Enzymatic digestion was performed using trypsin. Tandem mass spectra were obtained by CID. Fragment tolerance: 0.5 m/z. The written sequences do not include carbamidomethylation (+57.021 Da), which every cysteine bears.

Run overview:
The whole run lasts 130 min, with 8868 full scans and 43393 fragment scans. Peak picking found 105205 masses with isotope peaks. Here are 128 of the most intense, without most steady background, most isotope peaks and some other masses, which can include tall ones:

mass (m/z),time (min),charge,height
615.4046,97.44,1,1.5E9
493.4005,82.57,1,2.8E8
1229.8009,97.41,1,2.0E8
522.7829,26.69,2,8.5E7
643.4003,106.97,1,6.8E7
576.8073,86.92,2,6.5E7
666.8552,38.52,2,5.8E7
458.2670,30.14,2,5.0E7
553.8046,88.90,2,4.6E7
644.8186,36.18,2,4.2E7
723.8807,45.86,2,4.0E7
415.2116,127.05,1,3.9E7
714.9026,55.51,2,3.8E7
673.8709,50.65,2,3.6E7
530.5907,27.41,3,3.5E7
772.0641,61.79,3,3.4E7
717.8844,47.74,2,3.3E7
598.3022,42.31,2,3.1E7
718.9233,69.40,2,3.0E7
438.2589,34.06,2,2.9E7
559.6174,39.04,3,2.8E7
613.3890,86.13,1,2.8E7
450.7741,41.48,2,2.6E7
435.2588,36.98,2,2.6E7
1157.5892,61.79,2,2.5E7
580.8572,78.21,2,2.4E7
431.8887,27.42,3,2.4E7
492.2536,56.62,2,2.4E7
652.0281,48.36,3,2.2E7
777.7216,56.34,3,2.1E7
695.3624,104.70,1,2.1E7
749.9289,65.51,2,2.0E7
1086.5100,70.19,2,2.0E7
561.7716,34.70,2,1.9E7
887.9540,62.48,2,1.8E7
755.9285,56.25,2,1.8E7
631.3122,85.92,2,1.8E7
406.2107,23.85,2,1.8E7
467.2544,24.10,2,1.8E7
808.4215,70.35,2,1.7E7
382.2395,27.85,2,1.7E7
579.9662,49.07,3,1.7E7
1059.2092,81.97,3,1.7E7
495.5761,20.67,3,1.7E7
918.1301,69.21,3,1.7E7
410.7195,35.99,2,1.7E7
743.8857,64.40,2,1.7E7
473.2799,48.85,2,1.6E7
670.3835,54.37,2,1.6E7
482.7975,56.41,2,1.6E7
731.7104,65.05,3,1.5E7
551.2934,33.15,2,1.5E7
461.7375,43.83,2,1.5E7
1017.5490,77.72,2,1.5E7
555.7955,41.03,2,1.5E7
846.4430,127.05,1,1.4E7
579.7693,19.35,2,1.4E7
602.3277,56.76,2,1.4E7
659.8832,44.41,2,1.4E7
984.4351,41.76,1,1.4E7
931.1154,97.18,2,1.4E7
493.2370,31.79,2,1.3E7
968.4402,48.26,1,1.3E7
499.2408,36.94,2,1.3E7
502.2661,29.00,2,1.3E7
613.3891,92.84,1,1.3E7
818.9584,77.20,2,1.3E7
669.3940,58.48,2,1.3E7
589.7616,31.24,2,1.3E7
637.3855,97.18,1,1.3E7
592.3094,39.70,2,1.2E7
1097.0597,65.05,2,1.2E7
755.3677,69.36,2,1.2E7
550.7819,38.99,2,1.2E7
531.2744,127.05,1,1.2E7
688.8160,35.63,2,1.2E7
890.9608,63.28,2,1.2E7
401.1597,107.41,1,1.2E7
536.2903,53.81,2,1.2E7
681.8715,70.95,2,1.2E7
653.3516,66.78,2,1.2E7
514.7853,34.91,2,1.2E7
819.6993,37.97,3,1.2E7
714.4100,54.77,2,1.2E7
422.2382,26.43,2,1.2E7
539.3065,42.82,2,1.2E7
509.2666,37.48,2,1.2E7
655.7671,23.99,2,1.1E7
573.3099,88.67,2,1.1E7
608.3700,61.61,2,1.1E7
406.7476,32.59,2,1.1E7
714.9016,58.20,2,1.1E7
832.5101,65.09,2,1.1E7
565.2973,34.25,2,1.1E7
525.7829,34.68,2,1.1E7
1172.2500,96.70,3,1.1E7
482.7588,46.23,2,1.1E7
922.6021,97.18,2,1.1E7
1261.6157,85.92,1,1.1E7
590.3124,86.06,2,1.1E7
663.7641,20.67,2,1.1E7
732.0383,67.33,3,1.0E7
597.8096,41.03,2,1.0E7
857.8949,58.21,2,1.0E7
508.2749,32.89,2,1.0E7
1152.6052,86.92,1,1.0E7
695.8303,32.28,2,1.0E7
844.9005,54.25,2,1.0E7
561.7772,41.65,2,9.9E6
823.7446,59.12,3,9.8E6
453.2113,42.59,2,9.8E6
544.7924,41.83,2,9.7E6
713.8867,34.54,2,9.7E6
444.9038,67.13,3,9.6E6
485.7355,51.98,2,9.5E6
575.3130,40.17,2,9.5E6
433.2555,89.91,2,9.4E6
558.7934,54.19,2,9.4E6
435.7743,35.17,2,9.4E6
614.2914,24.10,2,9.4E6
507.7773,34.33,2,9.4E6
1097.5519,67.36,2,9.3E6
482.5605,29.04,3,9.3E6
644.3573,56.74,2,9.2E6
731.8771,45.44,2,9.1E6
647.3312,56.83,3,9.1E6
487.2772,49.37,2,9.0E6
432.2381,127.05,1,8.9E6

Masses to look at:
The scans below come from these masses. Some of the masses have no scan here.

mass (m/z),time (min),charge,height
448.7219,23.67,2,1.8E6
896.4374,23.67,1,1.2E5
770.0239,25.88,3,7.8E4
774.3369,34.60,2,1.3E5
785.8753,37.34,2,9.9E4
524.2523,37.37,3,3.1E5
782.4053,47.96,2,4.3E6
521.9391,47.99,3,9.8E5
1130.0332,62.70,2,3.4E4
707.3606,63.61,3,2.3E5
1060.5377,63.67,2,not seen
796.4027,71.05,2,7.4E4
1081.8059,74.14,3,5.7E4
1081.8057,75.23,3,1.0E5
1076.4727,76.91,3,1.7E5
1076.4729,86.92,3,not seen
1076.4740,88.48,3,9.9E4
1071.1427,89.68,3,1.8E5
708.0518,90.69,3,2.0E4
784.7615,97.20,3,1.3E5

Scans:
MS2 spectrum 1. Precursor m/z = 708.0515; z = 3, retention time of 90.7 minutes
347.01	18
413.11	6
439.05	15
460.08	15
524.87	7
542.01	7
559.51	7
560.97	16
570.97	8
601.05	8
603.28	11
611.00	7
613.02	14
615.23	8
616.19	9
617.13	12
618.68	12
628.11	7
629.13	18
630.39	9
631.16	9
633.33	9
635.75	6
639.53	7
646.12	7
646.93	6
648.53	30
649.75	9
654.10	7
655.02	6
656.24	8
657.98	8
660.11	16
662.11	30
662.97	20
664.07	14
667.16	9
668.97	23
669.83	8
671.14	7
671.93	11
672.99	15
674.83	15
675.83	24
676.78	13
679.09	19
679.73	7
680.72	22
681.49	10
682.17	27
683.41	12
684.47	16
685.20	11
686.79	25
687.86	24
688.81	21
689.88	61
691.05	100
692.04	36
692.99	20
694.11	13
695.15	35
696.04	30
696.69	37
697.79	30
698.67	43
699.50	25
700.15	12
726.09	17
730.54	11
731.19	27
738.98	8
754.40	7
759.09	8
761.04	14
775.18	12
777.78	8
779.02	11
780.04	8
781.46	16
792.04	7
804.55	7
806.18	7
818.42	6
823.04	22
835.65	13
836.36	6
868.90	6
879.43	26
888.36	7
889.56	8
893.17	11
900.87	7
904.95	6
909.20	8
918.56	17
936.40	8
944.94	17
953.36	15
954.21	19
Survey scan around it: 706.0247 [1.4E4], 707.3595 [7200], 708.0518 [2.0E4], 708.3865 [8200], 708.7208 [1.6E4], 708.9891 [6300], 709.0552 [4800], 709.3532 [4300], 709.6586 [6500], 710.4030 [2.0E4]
Assigned peaks: 347.01 (y_3) | 460.08 (y_4) | 648.53 (y_12++) | 698.67 (y_13++) | 904.95 (y_17++) | 731.19 (b_14++) | 781.46 (b_15++)
Assignment: ISLVEALTGYTAQITTLDGR
Est. probability: 99%

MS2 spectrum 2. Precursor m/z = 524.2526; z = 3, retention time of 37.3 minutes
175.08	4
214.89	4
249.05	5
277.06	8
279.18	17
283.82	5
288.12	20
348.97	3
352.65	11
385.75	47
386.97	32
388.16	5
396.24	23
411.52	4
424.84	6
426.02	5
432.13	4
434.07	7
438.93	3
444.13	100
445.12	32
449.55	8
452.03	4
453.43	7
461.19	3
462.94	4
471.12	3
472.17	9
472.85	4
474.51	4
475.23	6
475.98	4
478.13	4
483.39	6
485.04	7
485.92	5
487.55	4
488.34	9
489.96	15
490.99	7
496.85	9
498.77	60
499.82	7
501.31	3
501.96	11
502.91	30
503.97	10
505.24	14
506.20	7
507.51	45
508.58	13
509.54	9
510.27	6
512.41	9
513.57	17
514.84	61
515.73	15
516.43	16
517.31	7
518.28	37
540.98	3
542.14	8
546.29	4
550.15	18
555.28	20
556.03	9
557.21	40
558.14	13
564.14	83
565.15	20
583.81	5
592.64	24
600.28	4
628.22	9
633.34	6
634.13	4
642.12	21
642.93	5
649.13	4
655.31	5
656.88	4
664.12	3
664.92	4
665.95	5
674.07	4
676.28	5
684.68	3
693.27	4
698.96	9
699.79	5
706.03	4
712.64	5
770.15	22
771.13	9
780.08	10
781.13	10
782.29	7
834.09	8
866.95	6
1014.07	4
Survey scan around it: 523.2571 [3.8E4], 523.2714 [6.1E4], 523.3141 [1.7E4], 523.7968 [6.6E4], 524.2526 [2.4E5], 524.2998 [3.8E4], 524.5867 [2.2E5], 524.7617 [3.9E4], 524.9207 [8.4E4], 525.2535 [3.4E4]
Assigned peaks: 175.08 (y_1) | 288.12 (y_2) | 444.13 (y_4) | 557.21 (y_5) | 279.18 (y_5++) | 352.65 (y_6++) | 396.24 (y_7++) | 501.96 (b_4) | 780.08 (b_6) | 507.51 (b_8++) | 564.14 (b_9++) | 592.64 (b_10++) | 642.12 (b_11++) | 698.96 (b_12++) | 498.77 (b_8-H2O++) | 555.28 (b_9-H2O++) | 518.28 (p-H2O+++) | 445.12 (y_4 isotope) | 558.14 (y_5 isotope)
Assignment: KDEEYDSM[+15.9949]LGVIR
Est. probability: 95%

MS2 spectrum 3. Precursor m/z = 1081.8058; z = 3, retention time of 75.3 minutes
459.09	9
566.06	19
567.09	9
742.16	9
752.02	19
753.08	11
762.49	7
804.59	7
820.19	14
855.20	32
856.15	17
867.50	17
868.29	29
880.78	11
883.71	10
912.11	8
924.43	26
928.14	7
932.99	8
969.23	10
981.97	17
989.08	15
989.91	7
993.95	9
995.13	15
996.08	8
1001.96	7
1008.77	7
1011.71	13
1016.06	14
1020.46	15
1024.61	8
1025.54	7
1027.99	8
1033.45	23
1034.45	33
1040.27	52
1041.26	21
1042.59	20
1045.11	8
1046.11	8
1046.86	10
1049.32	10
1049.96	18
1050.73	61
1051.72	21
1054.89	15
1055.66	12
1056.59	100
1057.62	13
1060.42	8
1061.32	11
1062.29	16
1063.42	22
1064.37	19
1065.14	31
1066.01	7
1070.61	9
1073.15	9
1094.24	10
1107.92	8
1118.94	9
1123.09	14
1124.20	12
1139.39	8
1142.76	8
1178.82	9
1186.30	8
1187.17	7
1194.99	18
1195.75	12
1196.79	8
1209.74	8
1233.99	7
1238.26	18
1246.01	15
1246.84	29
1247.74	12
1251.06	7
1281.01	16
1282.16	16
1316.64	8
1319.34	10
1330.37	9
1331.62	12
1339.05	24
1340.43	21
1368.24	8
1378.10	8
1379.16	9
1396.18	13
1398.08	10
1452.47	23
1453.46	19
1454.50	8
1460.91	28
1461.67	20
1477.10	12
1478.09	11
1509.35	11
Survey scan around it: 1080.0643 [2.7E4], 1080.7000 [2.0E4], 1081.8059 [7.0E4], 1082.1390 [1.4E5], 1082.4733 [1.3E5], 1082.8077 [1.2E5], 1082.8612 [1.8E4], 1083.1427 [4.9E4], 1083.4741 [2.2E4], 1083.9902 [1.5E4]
Assigned peaks: 566.06 (y_4) | 752.02 (y_5) | 995.13 (y_7) | 1509.35 (y_12) | 883.71 (y_14++) | 1194.99 (y_19++) | 742.16 (b_7) | 855.20 (b_8) | 981.97 (b_17++) | 1368.24 (b_24++) | 924.43 (b_16++ or y_15-H2O++) | 567.09 (y_4 isotope) | 753.08 (y_5 isotope) | 856.15 (b_8 isotope) | 996.08 (y_7 isotope)
Assignment: DPTQQTAIDNFM[+15.9949]VQELDGTQNEWGW[+15.9949]CK
Est. probability: 30%
Also possible: DPTQQTAIDNFM[+15.9949]VQELDGTQNEW[+15.9949]GWCK (prob. 5%)
The peaks do not settle the modification site.

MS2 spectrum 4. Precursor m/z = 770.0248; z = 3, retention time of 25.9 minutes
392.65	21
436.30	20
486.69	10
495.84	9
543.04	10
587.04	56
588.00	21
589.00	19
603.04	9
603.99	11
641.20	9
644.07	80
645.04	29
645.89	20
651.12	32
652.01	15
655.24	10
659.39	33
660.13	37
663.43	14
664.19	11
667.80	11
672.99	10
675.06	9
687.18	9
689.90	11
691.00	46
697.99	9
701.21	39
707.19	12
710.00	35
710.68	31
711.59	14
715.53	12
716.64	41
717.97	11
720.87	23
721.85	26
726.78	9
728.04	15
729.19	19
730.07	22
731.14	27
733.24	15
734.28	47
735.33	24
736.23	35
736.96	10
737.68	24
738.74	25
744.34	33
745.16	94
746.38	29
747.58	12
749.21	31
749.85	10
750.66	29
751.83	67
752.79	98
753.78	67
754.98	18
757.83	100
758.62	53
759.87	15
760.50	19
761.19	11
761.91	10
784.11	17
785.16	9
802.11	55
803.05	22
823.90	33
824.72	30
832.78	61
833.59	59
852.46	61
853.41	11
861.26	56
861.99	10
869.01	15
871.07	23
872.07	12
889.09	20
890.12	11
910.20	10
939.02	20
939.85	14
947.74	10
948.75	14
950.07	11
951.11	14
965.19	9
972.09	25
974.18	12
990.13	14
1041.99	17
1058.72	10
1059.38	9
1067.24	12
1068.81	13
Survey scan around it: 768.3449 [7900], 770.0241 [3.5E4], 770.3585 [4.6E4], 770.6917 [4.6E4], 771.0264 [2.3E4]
Assigned peaks: 587.04 (y_5) | 644.07 (y_6) | 745.16 (y_7) | 802.11 (y_8) | 889.09 (y_9) | 990.13 (y_10) | 869.01 (y_17++) | 947.74 (y_19++) | 603.04 (b_13++) | 660.13 (b_14++) | 710.00 (b_15++) | 832.78 (b_18++) | 861.26 (b_19++) | 588.00 (y_5 isotope) | 645.04 (y_6 isotope) | 803.05 (y_8 isotope) | 890.12 (y_9 isotope)
Assignment: AAAEAGTSSSKDELTSGTGPEGER
Est. probability: 99%

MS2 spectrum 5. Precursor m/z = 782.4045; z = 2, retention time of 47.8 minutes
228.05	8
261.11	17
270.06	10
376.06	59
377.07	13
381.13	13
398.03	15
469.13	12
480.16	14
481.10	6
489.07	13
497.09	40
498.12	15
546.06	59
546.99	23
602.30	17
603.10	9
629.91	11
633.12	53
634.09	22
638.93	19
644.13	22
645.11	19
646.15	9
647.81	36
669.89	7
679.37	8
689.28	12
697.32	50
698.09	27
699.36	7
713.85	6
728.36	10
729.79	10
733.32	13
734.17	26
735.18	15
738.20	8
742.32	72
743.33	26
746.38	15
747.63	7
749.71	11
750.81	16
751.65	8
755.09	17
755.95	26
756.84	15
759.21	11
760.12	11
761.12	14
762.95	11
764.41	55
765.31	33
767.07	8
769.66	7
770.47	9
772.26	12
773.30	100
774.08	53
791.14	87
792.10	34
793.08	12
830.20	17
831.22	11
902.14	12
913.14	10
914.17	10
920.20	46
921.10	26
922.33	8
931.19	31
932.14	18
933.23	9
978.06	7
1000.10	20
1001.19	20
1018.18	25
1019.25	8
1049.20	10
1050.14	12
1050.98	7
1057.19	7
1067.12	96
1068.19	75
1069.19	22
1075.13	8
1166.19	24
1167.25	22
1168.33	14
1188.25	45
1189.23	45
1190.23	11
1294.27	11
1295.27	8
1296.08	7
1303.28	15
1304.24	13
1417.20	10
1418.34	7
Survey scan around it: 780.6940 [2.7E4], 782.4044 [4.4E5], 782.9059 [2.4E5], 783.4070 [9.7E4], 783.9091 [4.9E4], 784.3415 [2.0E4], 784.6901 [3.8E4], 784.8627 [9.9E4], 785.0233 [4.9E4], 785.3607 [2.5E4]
Assigned peaks: 261.11 (y_2) | 376.06 (y_3) | 489.07 (y_4) | 546.06 (y_5) | 633.12 (y_6) | 734.17 (y_7) | 791.14 (y_8) | 920.20 (y_9) | 1067.12 (y_10) | 1166.19 (y_11) | 1294.27 (y_12) | 647.81 (y_12++) | 697.32 (y_13++) | 270.06 (b_3) | 398.03 (b_4) | 497.09 (b_5) | 644.13 (b_6) | 830.20 (b_8) | 931.19 (b_9) | 1018.18 (b_10) | 1075.13 (b_11) | 1188.25 (b_12) | 1303.28 (b_13) | 381.13 (b_4-NH3) | 480.16 (b_5-NH3) | 914.17 (b_9-NH3) | 1001.19 (b_10-NH3) | 1057.19 (b_11-H2O) | 469.13 (a_5) | 377.07 (y_3 isotope) | 498.12 (b_5 isotope) | 546.99 (y_5 isotope) | 634.09 (y_6 isotope) | 735.18 (y_7 isotope) | 792.10 (y_8 isotope) | 831.22 (b_8 isotope) | 921.10 (y_9 isotope) | 932.14 (b_9 isotope) | 1019.25 (b_10 isotope) | 1068.19 (y_10 isotope) | 1167.25 (y_11 isotope) | 1295.27 (y_12 isotope) | 1304.24 (b_13 isotope)
Assignment: AVVQVFEGTSGIDNK
Est. probability: 99%

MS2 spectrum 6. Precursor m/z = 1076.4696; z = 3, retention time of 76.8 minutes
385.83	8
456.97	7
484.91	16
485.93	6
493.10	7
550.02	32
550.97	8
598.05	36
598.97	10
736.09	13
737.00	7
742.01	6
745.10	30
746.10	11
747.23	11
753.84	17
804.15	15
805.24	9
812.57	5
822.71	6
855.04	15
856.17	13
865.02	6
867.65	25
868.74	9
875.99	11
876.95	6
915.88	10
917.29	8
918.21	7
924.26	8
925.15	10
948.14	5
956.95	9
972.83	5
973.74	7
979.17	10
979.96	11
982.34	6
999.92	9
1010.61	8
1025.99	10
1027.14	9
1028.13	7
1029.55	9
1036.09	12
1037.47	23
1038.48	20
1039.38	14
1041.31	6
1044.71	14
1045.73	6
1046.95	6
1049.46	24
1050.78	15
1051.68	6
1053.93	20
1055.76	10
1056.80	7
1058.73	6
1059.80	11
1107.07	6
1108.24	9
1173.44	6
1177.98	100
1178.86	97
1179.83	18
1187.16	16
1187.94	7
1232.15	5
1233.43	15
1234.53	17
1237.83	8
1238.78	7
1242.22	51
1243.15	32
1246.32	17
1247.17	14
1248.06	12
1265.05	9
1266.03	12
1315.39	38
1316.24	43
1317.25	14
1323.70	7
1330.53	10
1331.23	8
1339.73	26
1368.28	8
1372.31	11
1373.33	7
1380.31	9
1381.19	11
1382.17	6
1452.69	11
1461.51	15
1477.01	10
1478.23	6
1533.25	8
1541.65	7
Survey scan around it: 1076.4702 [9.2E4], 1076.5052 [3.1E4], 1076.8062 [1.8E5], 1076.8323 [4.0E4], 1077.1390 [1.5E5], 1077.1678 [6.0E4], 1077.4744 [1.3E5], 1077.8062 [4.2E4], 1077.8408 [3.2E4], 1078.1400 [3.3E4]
Assigned peaks: 493.10 (y_3) | 550.02 (y_4) | 875.99 (y_14++) | 1187.16 (y_19++) | 1010.61 (b_18++) | 1339.73 (b_23++) | 1368.28 (b_24++) | 1461.51 (b_25++) | 1177.98 (y_19-H2O++) | 550.97 (y_4 isotope)
Assignment: DPTQQTAIDNFM[+15.9949]VQELDGTQNEWGWCK
Est. probability: 99%

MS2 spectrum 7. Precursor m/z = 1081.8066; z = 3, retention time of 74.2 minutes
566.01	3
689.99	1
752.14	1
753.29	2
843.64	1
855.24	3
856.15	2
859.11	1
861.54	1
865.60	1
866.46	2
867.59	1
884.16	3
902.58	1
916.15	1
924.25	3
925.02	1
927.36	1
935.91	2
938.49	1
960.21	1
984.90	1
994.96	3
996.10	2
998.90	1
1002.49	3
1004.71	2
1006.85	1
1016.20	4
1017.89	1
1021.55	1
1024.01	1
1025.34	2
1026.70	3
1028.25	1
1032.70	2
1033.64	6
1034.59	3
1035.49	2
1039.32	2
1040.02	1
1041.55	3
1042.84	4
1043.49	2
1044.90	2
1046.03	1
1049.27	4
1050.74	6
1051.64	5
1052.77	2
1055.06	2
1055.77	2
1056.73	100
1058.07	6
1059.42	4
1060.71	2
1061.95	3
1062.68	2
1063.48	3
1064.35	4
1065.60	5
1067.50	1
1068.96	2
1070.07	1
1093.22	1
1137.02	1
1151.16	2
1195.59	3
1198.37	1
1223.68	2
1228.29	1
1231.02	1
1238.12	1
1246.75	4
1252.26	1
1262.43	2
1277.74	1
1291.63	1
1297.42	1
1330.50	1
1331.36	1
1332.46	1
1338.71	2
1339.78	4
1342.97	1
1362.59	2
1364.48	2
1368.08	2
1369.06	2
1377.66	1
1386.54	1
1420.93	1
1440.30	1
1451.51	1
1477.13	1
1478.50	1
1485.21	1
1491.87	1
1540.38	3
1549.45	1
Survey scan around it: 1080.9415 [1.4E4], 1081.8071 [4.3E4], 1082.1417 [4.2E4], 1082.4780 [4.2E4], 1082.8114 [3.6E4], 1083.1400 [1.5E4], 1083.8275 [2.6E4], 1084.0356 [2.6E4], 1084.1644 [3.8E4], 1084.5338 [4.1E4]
Assigned peaks: nothing assigned
Assignment: unassigned

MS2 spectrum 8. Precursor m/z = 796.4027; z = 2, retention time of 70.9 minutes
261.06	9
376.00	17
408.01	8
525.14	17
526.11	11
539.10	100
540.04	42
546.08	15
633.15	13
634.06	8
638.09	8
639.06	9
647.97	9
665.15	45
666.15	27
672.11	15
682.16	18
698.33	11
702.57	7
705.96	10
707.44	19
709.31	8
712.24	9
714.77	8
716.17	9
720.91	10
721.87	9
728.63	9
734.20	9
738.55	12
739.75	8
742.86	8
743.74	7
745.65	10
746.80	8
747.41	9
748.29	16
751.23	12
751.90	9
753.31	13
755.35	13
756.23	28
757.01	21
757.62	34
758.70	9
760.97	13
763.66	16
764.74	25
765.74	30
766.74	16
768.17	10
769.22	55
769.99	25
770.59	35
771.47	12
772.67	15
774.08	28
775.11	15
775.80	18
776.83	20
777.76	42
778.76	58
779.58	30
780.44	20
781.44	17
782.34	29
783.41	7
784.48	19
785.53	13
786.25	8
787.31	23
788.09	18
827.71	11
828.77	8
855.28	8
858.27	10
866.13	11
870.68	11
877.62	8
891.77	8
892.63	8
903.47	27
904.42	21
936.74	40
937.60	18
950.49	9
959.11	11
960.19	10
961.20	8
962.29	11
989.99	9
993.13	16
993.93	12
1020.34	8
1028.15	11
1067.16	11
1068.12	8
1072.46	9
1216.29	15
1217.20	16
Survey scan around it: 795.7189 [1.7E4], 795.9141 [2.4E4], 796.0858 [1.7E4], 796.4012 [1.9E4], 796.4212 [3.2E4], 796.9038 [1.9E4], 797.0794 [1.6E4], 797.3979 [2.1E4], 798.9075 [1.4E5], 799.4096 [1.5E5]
Against scan 5, this peptide measures about 28.00 Da heavier. Recurring here: that scan's y_2, y_3, y_6, y_7 and y_12++.
Assigned peaks: 261.06 (y_2) | 376.00 (y_3) | 633.15 (y_6) | 734.20 (y_7) | 647.97 (y_12++) | 784.48 (b_7-NH3) | 787.31 (p-H2O++)
Assignment: [+27.9949]-AVVQVFEGTSGIDNK
Est. probability: 85%

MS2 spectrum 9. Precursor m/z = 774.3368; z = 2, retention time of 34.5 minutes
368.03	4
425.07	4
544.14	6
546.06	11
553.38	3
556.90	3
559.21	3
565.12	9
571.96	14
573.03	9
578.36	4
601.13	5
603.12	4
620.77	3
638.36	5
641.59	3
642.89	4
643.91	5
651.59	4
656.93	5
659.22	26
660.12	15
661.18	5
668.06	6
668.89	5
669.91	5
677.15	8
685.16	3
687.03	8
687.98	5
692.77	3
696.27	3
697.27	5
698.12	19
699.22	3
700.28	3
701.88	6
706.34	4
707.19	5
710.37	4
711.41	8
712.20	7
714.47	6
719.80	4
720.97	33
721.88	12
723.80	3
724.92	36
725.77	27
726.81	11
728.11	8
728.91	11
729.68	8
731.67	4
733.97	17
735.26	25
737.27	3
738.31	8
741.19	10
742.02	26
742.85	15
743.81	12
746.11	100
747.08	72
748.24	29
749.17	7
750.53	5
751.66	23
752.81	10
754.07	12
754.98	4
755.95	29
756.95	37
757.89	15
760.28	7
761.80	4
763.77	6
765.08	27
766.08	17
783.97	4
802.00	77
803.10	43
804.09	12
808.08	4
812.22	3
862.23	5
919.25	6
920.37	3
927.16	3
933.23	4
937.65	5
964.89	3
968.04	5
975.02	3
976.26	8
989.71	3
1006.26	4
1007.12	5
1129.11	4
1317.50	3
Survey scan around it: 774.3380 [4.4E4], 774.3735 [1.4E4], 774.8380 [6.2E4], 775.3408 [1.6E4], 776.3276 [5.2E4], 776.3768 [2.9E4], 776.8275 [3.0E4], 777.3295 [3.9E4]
Assigned peaks: 746.11 (y_6) | 976.26 (y_8) | 1317.50 (y_11) | 659.22 (y_11++) | 571.96 (b_5) | 687.03 (b_6) | 802.00 (b_7) | 728.11 (y_6-H2O) | 765.08 (p-H2O++) | 803.10 (b_7 isotope)
Assignment: TEFGHDDPPEFEK
Est. probability: 90%

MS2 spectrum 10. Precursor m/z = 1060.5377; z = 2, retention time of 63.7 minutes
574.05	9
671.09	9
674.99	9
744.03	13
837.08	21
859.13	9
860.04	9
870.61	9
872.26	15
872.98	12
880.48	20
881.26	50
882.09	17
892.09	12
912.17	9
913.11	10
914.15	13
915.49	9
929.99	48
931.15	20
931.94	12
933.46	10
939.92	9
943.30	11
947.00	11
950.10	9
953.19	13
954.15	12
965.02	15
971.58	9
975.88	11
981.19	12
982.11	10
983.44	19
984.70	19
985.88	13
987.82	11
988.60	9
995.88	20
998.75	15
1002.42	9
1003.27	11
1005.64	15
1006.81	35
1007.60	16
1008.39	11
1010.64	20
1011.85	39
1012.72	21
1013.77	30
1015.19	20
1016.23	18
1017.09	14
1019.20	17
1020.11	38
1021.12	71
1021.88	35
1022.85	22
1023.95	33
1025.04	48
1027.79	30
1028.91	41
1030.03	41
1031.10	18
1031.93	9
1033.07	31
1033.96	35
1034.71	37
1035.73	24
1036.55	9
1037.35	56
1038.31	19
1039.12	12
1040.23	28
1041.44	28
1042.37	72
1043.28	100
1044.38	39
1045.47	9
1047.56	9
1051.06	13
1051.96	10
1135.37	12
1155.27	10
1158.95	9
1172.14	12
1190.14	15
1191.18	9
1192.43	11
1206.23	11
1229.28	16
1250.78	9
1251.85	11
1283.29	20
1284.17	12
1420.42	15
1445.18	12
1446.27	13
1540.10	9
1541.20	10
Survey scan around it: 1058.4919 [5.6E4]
Assigned peaks: nothing assigned
Assignment: HIEEASGLGAVAAGAYALYEK
Est. probability: 90%

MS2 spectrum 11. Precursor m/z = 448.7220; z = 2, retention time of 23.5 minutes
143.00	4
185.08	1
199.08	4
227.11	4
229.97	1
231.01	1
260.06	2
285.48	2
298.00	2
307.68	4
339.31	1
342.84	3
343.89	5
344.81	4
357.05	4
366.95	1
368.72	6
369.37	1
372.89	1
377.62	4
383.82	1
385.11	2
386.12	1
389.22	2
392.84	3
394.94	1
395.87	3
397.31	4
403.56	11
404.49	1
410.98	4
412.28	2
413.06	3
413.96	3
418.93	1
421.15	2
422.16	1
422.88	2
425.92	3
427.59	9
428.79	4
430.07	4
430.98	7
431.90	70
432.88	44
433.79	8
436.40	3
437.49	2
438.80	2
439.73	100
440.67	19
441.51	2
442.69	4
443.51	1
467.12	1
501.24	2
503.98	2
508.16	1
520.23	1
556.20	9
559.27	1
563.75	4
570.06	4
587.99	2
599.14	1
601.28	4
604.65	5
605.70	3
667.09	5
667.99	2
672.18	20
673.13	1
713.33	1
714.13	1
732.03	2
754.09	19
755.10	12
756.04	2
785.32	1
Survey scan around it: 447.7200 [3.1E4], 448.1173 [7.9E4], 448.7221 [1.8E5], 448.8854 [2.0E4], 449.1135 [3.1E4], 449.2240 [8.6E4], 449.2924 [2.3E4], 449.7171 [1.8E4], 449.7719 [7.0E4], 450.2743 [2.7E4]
Assigned peaks: 667.09 (y_5) | 754.09 (y_6) | 143.00 (b_2) | 439.73 (p-H2O++) | 667.99 (y_5 isotope) | 755.10 (y_6 isotope)
Assignment: AASYDEIK
Est. probability: 98%

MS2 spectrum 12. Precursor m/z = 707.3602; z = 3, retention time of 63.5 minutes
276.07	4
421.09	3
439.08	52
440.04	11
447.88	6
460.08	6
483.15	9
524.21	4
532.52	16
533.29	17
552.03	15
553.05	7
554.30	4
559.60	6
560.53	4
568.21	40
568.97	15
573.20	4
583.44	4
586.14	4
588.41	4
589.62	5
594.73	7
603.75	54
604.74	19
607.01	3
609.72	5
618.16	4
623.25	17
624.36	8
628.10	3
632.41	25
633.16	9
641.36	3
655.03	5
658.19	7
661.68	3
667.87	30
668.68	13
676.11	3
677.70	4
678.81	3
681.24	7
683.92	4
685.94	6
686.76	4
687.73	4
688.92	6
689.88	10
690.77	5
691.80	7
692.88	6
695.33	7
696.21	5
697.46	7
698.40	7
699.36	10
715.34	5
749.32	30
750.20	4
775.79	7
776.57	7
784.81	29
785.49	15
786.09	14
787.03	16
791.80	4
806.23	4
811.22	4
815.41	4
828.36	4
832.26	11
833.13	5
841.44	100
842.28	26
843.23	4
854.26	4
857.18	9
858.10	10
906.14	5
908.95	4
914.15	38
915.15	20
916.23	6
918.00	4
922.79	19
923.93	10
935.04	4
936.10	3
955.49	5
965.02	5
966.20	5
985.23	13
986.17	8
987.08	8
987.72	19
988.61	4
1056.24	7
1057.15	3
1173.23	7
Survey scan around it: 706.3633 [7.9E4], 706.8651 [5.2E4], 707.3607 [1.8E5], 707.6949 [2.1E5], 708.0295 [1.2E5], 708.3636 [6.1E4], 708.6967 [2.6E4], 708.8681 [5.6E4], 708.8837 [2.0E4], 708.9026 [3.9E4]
Assigned peaks: 276.07 (y_2) | 439.08 (y_3) | 552.03 (y_4) | 786.09 (y_6) | 857.18 (y_7) | 914.15 (y_8) | 985.23 (y_9) | 1056.24 (y_10) | 806.23 (y_17++) | 483.15 (b_10++) | 532.52 (b_11++) | 568.21 (b_12++) | 603.75 (b_13++) | 632.41 (b_14++) | 667.87 (b_15++) | 749.32 (b_16++) | 784.81 (b_17++) | 841.44 (b_18++) | 922.79 (b_19++) | 987.72 (b_20++) | 689.88 (y_14-H2O++) | 832.26 (b_18-H2O++) | 623.25 (y_5 or b_14-H2O++) | 440.04 (y_3 isotope) | 553.05 (y_4 isotope) | 915.15 (y_8 isotope) | 986.17 (y_9 isotope) | 1057.15 (y_10 isotope)
Assignment: HIEEASGLGAVAAGAYALYEK
Est. probability: 99%

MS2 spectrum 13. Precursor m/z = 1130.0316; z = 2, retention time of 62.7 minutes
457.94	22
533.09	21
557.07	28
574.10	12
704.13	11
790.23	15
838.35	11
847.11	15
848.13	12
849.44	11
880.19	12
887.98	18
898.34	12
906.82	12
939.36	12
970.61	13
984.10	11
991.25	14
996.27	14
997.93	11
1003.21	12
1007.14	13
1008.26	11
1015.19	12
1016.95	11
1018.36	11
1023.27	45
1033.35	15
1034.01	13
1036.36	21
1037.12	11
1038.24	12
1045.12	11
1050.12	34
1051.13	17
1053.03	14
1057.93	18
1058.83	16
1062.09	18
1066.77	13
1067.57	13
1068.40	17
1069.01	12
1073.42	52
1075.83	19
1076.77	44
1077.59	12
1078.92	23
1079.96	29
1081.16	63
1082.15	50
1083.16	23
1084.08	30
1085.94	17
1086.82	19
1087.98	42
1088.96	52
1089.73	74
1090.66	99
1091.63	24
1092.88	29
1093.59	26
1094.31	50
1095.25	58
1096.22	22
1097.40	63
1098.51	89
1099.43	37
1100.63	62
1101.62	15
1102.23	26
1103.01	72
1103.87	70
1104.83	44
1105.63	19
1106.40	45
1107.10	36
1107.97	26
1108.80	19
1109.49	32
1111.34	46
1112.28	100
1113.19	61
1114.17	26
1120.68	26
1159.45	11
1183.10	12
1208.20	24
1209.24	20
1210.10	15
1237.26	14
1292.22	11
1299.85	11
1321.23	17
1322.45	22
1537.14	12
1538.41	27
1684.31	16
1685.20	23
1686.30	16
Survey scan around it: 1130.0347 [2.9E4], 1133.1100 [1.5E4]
Assigned peaks: 1094.31 (y_11) | 574.10 (b_6) | 1033.35 (b_10-NH3) | 790.23 (b_8-H2O or y_8) | 1120.68 (p-H2O++)
Assignment: QGM[+15.9949]AAVFSEINSCGGSLTSGLR selected as M+1
Est. probability: 75%

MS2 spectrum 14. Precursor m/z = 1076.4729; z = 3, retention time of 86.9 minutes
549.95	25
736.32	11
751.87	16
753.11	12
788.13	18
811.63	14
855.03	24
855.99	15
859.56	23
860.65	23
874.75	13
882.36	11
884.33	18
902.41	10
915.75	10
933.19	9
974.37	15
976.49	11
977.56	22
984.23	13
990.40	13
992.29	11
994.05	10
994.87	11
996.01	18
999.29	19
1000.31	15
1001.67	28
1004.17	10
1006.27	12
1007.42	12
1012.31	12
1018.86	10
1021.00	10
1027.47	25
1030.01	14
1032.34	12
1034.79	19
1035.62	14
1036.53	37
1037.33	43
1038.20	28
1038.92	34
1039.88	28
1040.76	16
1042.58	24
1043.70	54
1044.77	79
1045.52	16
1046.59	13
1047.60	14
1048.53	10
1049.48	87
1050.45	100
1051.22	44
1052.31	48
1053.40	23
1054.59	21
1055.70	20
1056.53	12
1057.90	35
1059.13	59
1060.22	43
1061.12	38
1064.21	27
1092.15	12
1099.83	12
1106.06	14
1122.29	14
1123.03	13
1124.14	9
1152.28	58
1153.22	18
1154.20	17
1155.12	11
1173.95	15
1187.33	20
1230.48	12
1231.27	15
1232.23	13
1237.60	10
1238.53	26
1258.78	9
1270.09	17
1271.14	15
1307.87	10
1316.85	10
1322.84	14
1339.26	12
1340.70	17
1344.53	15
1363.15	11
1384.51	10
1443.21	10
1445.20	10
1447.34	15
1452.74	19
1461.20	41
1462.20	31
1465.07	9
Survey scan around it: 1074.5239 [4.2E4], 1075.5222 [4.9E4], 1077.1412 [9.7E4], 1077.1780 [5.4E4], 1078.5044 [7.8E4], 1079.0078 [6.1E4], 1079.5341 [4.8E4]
Assigned peaks: nothing assigned
Assignment: no peptide assigned

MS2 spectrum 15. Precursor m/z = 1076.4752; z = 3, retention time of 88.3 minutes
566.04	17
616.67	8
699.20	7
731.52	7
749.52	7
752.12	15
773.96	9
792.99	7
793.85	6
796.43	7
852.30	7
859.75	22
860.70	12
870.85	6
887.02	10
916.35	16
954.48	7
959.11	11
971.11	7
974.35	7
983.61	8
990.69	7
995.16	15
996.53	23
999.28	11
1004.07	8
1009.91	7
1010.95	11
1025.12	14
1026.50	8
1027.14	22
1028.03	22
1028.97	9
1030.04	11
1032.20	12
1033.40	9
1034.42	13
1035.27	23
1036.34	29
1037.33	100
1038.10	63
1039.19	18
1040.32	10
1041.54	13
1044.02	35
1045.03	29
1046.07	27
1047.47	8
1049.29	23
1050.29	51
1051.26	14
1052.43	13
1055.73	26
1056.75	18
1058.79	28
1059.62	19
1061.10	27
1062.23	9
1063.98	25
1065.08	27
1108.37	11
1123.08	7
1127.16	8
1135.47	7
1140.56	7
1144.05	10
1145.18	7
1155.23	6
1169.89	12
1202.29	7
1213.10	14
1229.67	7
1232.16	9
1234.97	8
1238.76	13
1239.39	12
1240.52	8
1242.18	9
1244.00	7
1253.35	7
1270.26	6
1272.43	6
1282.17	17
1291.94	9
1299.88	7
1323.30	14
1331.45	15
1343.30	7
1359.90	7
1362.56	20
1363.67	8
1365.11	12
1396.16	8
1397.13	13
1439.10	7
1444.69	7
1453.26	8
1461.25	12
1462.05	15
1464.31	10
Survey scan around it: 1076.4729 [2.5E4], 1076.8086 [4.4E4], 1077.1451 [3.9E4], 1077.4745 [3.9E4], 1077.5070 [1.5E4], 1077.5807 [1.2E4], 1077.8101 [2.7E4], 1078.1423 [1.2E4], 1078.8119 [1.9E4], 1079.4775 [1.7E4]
Assigned peaks: nothing assigned
Assignment: not identified

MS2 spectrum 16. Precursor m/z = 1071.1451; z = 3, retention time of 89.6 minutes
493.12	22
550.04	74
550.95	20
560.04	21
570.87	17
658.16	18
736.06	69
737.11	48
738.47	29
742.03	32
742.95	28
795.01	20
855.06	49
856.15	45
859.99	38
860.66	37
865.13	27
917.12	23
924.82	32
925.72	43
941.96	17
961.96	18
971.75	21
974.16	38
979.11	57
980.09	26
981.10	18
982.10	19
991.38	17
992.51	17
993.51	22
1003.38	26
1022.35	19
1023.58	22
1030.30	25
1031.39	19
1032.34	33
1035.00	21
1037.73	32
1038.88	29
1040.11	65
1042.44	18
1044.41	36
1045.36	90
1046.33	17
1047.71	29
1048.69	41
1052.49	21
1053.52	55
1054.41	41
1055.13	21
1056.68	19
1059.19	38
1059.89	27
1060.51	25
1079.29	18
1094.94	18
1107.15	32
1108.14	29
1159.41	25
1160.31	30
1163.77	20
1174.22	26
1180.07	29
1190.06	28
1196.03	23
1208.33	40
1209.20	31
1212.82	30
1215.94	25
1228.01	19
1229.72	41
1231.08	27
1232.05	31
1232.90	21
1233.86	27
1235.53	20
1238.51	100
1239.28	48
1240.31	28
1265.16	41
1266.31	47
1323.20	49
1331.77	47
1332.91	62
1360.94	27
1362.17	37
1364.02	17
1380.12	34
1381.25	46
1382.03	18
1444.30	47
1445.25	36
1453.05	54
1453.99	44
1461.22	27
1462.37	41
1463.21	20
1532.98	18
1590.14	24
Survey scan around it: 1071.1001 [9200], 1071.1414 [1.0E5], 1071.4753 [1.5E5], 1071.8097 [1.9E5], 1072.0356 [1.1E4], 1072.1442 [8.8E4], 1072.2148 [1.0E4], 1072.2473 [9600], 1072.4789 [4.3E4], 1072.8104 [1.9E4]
Relative to scan 6, the neutral mass is about 15.97 Da lighter. Recurring here: that scan's y_3 and y_4. Shifted by that mass, divided by the ion's charge: that scan's b_23++ to 1331.77, b_25++ to 1453.05.
Assigned peaks: 493.12 (y_3) | 550.04 (y_4) | 736.06 (y_5) | 865.13 (y_6) | 979.11 (y_7) | 1107.15 (y_8) | 1208.33 (y_9) | 1265.16 (y_10) | 925.72 (y_15++) | 1235.53 (y_20++) | 742.03 (b_7) | 859.99 (b_15++) | 974.16 (b_17++) | 1238.51 (b_22++) | 1331.77 (b_23++) | 1453.05 (b_25++) | 1532.98 (b_26++) | 550.95 (y_4 isotope) | 980.09 (y_7 isotope) | 1209.20 (y_9 isotope)
Assignment: DPTQQTAIDNFMVQELDGTQNEWGWCK
Est. probability: 99%

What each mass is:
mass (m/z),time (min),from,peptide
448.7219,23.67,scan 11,AASYDEIK
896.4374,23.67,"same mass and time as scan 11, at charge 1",AASYDEIK
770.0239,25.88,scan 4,AAAEAGTSSSKDELTSGTGPEGER
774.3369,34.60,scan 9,TEFGHDDPPEFEK
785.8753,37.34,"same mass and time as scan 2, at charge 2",KDEEYDSM[+15.9949]LGVIR
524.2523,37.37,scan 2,KDEEYDSM[+15.9949]LGVIR
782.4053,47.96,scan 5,AVVQVFEGTSGIDNK
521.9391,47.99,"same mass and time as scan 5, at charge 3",AVVQVFEGTSGIDNK
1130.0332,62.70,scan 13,QGM[+15.9949]AAVFSEINSCGGSLTSGLR selected as M+1 (uncertain)
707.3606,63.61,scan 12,HIEEASGLGAVAAGAYALYEK
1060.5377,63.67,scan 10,HIEEASGLGAVAAGAYALYEK
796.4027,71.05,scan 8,[+27.9949]-AVVQVFEGTSGIDNK
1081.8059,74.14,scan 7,no label
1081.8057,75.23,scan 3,DPTQQTAIDNFM[+15.9949]VQELDGTQNEWGW[+15.9949]CK (only a guess)
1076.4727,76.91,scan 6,DPTQQTAIDNFM[+15.9949]VQELDGTQNEWGWCK
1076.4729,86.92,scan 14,no label
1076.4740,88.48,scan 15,no label
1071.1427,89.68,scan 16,DPTQQTAIDNFMVQELDGTQNEWGWCK
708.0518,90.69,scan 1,ISLVEALTGYTAQITTLDGR
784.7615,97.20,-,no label